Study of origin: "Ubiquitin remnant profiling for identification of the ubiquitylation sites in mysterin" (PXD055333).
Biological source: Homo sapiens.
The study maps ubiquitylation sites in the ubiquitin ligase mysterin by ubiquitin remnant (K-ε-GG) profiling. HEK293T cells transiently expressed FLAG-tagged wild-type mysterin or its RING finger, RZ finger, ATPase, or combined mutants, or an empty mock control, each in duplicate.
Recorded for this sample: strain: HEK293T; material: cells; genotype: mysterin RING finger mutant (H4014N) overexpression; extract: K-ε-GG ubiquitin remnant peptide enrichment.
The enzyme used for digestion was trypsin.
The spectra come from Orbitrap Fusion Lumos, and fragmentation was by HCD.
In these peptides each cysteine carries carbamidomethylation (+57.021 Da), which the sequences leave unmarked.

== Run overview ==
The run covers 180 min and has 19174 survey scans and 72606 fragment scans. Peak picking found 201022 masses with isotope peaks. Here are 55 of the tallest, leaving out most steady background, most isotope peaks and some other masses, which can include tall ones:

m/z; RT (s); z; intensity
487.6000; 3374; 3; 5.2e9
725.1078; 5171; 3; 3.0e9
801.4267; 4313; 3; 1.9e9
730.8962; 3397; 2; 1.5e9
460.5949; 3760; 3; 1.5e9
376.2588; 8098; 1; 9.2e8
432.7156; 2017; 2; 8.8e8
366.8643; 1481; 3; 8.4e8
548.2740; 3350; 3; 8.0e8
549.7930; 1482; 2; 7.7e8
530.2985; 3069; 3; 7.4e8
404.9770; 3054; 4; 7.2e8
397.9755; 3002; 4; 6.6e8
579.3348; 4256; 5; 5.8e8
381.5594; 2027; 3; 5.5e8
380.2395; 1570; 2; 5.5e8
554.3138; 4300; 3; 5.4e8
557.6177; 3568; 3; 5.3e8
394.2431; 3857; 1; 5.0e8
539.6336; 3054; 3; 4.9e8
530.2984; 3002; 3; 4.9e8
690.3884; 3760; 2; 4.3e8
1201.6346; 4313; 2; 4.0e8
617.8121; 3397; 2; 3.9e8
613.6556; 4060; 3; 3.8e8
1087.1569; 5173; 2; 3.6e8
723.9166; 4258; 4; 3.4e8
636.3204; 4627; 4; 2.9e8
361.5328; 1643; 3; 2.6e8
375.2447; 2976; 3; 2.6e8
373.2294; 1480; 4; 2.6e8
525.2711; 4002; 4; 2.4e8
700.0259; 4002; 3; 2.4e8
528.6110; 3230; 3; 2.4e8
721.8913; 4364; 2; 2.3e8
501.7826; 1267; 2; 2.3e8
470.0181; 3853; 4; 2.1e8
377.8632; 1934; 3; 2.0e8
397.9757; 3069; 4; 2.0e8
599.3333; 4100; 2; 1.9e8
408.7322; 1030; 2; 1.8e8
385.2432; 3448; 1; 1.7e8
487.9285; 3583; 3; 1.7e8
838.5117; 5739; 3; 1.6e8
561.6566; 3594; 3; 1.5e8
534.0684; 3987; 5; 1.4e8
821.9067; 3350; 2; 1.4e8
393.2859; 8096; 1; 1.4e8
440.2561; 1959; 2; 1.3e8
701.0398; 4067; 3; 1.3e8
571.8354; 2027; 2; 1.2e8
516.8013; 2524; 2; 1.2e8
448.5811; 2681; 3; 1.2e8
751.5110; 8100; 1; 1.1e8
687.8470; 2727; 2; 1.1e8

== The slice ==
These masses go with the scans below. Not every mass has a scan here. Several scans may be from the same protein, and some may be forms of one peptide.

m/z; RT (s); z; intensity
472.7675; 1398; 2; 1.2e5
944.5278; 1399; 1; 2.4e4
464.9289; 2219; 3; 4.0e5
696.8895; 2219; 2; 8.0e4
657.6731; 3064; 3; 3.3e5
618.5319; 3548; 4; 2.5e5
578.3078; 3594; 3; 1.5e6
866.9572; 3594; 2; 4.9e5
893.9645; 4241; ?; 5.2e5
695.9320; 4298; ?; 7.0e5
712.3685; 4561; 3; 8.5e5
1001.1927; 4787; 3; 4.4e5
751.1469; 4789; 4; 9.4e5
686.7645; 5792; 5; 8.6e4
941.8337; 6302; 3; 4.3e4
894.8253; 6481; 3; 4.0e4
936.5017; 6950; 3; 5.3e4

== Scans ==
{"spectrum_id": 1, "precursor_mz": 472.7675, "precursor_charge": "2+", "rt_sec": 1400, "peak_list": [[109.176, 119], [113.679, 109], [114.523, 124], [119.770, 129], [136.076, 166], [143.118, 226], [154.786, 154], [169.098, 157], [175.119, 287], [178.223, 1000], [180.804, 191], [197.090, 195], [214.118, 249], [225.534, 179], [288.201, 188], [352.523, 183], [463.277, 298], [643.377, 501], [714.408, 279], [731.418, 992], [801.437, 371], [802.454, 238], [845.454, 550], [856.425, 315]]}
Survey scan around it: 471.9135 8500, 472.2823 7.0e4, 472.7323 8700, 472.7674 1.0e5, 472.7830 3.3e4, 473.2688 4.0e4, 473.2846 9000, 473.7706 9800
What each peak is: y1 = 175.119, y2 = 288.201, y5 = 731.418, y6 = 845.454, b2 = 214.118, b2-NH3 = 197.090
Best match: VNSNK[GG]LR
Probability: 95%
Alternatives: -
From: Transcription termination factor 2 (TTF2, Q9UNY4)

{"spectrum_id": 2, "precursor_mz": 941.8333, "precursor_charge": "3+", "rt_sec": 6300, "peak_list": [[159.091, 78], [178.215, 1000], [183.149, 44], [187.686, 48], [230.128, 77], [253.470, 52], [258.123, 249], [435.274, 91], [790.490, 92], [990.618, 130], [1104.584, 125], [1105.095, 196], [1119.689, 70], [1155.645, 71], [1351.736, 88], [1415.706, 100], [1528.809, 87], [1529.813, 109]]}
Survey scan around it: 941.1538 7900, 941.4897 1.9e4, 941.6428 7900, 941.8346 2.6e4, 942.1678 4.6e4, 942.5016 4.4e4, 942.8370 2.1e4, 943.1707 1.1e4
What each peak is: y3 = 435.274, y5 = 790.490, y7 = 990.618, y11 = 1528.809, y17^2+ = 1104.584, b2 = 258.123, y10-CH4SO = 1351.736, a2 = 230.128, Imm-W = 159.091, y17^2+ M+1 = 1105.095, y11 M+1 = 1529.813
Best match: WAVTGTPIQNNLLDM[Oxidation]YSLLK[GG]FLR
Probability: 90%
Alternatives: -
From: Transcription termination factor 2 (TTF2, Q9UNY4)

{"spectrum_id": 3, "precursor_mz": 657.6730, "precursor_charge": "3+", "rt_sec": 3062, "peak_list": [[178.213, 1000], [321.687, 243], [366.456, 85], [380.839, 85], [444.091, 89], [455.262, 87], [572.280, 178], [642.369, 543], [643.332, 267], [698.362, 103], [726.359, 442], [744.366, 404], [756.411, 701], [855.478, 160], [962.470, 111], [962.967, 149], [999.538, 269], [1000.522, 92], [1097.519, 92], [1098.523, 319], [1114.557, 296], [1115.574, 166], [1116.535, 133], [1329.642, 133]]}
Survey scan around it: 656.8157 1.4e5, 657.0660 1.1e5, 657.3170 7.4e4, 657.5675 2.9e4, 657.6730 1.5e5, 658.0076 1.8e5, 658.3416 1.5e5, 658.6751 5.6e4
What each peak is: y4 = 642.369, y4^2+ = 321.687, y5 = 756.411, y6 = 855.478, y8 = 999.538, y9 = 1114.557, b5 = 572.280, b7 = 744.366, b11 = 1116.535, b13 = 1329.642, b7-H2O = 726.359, b11-H2O = 1098.523
Best match: HGLTYATIDGSVNPK[GG]QR
Probability: 99%
Alternatives: -
From: Transcription termination factor 2 (TTF2, Q9UNY4)

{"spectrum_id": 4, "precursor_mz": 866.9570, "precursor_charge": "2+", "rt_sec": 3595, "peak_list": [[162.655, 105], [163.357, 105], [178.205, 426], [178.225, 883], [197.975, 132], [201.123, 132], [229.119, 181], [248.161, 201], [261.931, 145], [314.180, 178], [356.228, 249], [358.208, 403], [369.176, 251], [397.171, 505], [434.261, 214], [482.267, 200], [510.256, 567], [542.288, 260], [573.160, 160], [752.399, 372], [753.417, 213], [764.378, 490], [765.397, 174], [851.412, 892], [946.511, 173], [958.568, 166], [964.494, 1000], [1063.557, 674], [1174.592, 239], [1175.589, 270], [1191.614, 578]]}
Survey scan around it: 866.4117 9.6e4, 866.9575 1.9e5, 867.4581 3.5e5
What each peak is: y2 = 248.161, y4 = 434.261, y8 = 764.378, y9 = 851.412, y10 = 964.494, y11 = 1063.557, y12 = 1191.614, b2 = 229.119, b4 = 542.288, y12-NH3 = 1174.592, b6-NH3 = 752.399, a2 = 201.123, int. AK[GG] = 314.180, y12-NH3 M+1 = 1175.589
Best match: DLAK[GG]QVLSGSGESVTK
Probability: 99%
Alternatives: -
From: Transcription termination factor 2 (TTF2, Q9UNY4)

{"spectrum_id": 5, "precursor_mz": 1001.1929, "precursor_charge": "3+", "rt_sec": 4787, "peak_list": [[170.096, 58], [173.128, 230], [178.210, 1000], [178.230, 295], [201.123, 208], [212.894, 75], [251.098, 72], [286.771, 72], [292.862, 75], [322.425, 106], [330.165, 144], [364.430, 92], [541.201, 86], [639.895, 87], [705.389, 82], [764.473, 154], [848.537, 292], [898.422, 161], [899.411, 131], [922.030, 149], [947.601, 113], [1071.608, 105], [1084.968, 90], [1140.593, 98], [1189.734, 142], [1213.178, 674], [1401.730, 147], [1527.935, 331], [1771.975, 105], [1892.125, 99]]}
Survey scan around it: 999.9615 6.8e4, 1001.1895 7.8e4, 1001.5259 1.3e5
What each peak is: y7 = 848.537, y8 = 947.601, y9 = 1189.734, y13 = 1527.935, y13^2+ = 764.473, y15 = 1771.975, y16^2+ = 922.030, y19^2+ = 1071.608, y22^2+ = 1213.178, b2 = 201.123, b3 = 330.165, a2 = 173.128
Best match: SLESCPGETVVAEDPAGLK[GG]VPLLLHQK
Probability: 90%
Alternatives: -
From: Transcription termination factor 2 (TTF2, Q9UNY4)

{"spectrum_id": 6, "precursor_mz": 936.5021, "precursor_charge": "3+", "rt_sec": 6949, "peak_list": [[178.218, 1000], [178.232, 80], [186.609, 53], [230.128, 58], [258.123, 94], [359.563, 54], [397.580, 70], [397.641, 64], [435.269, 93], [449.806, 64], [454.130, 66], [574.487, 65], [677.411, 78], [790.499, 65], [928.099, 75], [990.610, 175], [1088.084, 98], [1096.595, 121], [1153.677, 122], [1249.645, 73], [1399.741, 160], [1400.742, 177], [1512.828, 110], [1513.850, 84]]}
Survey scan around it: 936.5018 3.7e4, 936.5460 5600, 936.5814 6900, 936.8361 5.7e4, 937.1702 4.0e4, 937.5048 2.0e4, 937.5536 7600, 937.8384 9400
Compared with scan 2, this peptide measures about 15.99 Da lighter. Recurring here: scan 2's b2, y3, y5 and y7. Moved by the same mass, divided by the ion's charge: scan 2's y11 to 1512.828, y17^2+ to 1096.595.
What each peak is: y3 = 435.269, y4 = 677.411, y5 = 790.499, y7 = 990.610, y8 = 1153.677, y10 = 1399.741, y11 = 1512.828, y17^2+ = 1096.595, b2 = 258.123, y17-NH3^2+ = 1088.084, a2 = 230.128, y10 M+1 = 1400.742
Best match: WAVTGTPIQNNLLDMYSLLK[GG]FLR
Probability: 90%
Alternatives: -
From: Transcription termination factor 2 (TTF2, Q9UNY4)

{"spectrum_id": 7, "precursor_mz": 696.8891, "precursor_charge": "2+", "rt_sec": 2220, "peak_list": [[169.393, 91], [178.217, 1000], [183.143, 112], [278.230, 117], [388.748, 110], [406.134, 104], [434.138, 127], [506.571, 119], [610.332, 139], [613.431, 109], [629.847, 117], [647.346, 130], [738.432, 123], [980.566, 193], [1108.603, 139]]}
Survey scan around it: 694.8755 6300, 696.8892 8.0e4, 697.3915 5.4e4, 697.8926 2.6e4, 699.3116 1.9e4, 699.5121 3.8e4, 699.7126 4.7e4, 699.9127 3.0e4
What each peak is: y6 = 738.432, y7 = 980.566, y8 = 1108.603, y10^2+ = 647.346, y9-NH3^2+ = 610.332
Best match: VGQQK[GG]DVVIHR
Probability: 90%
Alternatives: -
From: Transcription termination factor 2 (TTF2, Q9UNY4)

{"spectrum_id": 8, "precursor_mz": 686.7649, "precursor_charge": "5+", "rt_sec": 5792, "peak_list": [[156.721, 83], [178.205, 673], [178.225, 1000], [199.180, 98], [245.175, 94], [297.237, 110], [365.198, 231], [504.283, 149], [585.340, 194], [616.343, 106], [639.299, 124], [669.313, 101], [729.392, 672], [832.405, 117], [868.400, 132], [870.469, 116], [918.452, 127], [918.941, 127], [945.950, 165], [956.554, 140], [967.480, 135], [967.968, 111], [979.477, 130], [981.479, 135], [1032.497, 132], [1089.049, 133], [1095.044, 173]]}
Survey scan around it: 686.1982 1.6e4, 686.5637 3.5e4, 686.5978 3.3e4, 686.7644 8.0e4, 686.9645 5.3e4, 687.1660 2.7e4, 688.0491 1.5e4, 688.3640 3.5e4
What each peak is: y3 = 504.283, y5 = 729.392, y5^2+ = 365.198, b15^2+ = 868.400, b17^2+ = 967.480
Best match: ATDIPVSHCLLHEDFVVELQGLLLPQDK[GG]K selected as M+1
Probability: 35%
Alternatives: ATDIPVSHCLLHEDFVVELQGLLLPQDKK[GG] selected as M+1 25%; anything else 40%
Too few site-determining ions to place the modification firmly.
From: Transcription termination factor 2 (TTF2, Q9UNY4), if the peptide is right

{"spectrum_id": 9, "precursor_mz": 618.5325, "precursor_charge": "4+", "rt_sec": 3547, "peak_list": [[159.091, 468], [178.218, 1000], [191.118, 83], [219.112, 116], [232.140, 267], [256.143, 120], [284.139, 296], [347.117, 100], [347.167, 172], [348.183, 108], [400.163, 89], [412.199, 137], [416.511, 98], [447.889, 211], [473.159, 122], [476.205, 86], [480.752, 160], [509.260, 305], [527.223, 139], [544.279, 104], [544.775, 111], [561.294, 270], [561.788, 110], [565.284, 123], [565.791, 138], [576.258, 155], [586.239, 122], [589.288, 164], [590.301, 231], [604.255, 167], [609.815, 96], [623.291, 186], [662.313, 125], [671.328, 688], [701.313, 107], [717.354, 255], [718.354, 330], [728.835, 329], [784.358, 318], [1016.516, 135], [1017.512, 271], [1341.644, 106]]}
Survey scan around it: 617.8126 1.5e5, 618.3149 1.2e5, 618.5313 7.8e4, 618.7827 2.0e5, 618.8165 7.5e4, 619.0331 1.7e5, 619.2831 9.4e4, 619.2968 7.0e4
What each peak is: y3 = 348.183, y9^2+ = 565.284, y11 = 1341.644, y11^2+ = 671.328, y11^3+ = 447.889, y12^2+ = 728.835, y15^3+ = 623.291, b2 = 347.117, b5 = 604.255, b6 = 701.313, y11-H2O^2+ = 662.313, y13-NH3^2+ = 784.358, b4-H2O = 473.159, b5-H2O = 586.239, a5 = 576.258, int. PWQ = 412.199, int. PWQD = 527.223, Imm-W = 159.091, y9^2+ M+1 = 565.791
Best match: WCGSIPWQDPDSK[GG]EHSVSNK
Probability: 80%
Alternatives: WCGSIPWQDPDSKEHSVSNK[GG] 10%
Too few site-determining ions to place the modification firmly.
From: Transcription termination factor 2 (TTF2, Q9UNY4)

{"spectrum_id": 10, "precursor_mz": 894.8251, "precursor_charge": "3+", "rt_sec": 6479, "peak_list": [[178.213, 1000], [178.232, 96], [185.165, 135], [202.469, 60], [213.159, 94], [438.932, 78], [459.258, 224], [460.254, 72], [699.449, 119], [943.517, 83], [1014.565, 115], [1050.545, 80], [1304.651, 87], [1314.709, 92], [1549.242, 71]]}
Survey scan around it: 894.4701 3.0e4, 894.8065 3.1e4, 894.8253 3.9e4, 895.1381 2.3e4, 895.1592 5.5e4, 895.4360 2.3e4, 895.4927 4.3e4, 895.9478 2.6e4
What each peak is: y4 = 459.258, y7 = 943.517, y8 = 1014.565, b2 = 213.159, a2 = 185.165
Best match: VLSTYDIVITTYSLVAK[GG]EIPTNK
Probability: 60%
Alternatives: anything else 40%
From: Transcription termination factor 2 (TTF2, Q9UNY4), if the peptide is right

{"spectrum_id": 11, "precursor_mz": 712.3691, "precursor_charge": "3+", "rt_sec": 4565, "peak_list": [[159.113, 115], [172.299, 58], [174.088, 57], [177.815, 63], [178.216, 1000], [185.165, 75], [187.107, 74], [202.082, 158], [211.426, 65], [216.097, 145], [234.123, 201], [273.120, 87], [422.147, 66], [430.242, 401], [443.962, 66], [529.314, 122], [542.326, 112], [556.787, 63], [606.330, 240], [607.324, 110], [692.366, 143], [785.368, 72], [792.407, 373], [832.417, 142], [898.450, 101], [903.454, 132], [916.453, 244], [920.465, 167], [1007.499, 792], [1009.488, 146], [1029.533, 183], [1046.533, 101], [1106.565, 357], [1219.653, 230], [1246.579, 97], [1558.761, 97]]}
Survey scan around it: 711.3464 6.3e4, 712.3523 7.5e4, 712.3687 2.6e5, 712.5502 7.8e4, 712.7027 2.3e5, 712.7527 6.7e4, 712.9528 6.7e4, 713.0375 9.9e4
What each peak is: y5 = 606.330, y6 = 792.407, y7 = 920.465, y8 = 1007.499, y9 = 1106.565, y10 = 1219.653, b2 = 202.082, b3 = 273.120, b8 = 916.453, b9 = 1029.533, b8-H2O = 898.450, a2 = 174.088, int. SV-CO = 159.113, int. SV = 187.107, int. SQ = 216.097, int. K[GG]SVI = 542.326
Best match: NSASQK[GG]SVIVSQWTNMLK
Probability: 90%
Alternatives: -
From: Transcription termination factor 2 (TTF2, Q9UNY4)

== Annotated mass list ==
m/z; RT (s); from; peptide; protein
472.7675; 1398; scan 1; VNSNK[GG]LR; TTF2
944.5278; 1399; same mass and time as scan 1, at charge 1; VNSNK[GG]LR; TTF2
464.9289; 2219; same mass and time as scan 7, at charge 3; VGQQK[GG]DVVIHR; TTF2
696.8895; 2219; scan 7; VGQQK[GG]DVVIHR; TTF2
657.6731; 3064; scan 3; HGLTYATIDGSVNPK[GG]QR; TTF2
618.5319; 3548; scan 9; WCGSIPWQDPDSK[GG]EHSVSNK (site uncertain); TTF2
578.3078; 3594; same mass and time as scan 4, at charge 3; DLAK[GG]QVLSGSGESVTK; TTF2
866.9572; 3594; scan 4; DLAK[GG]QVLSGSGESVTK; TTF2
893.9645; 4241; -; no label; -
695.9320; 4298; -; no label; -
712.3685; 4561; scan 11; NSASQK[GG]SVIVSQWTNMLK; TTF2
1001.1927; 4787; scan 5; SLESCPGETVVAEDPAGLK[GG]VPLLLHQK; TTF2
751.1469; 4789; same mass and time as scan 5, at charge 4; SLESCPGETVVAEDPAGLK[GG]VPLLLHQK; TTF2
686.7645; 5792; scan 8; ATDIPVSHCLLHEDFVVELQGLLLPQDK[GG]K selected as M+1 (only a guess); TTF2, if the peptide is right
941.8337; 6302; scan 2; WAVTGTPIQNNLLDM[Oxidation]YSLLK[GG]FLR; TTF2
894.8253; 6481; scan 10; VLSTYDIVITTYSLVAK[GG]EIPTNK (uncertain); TTF2, if the peptide is right
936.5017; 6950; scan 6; WAVTGTPIQNNLLDMYSLLK[GG]FLR; TTF2

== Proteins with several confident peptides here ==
- Scans 1, 2, 3, 4, 5, 6, 7, 9 and 11: 8 peptides of Transcription termination factor 2 (TTF2, Q9UNY4). These scans cover residues 88-107, 549-575, 664-670, 762-784, 1006-1023, 1032-1048, 1105-1115 and 1135-1150 of its 1162 residues. Scans 8 and 10 may belong here too.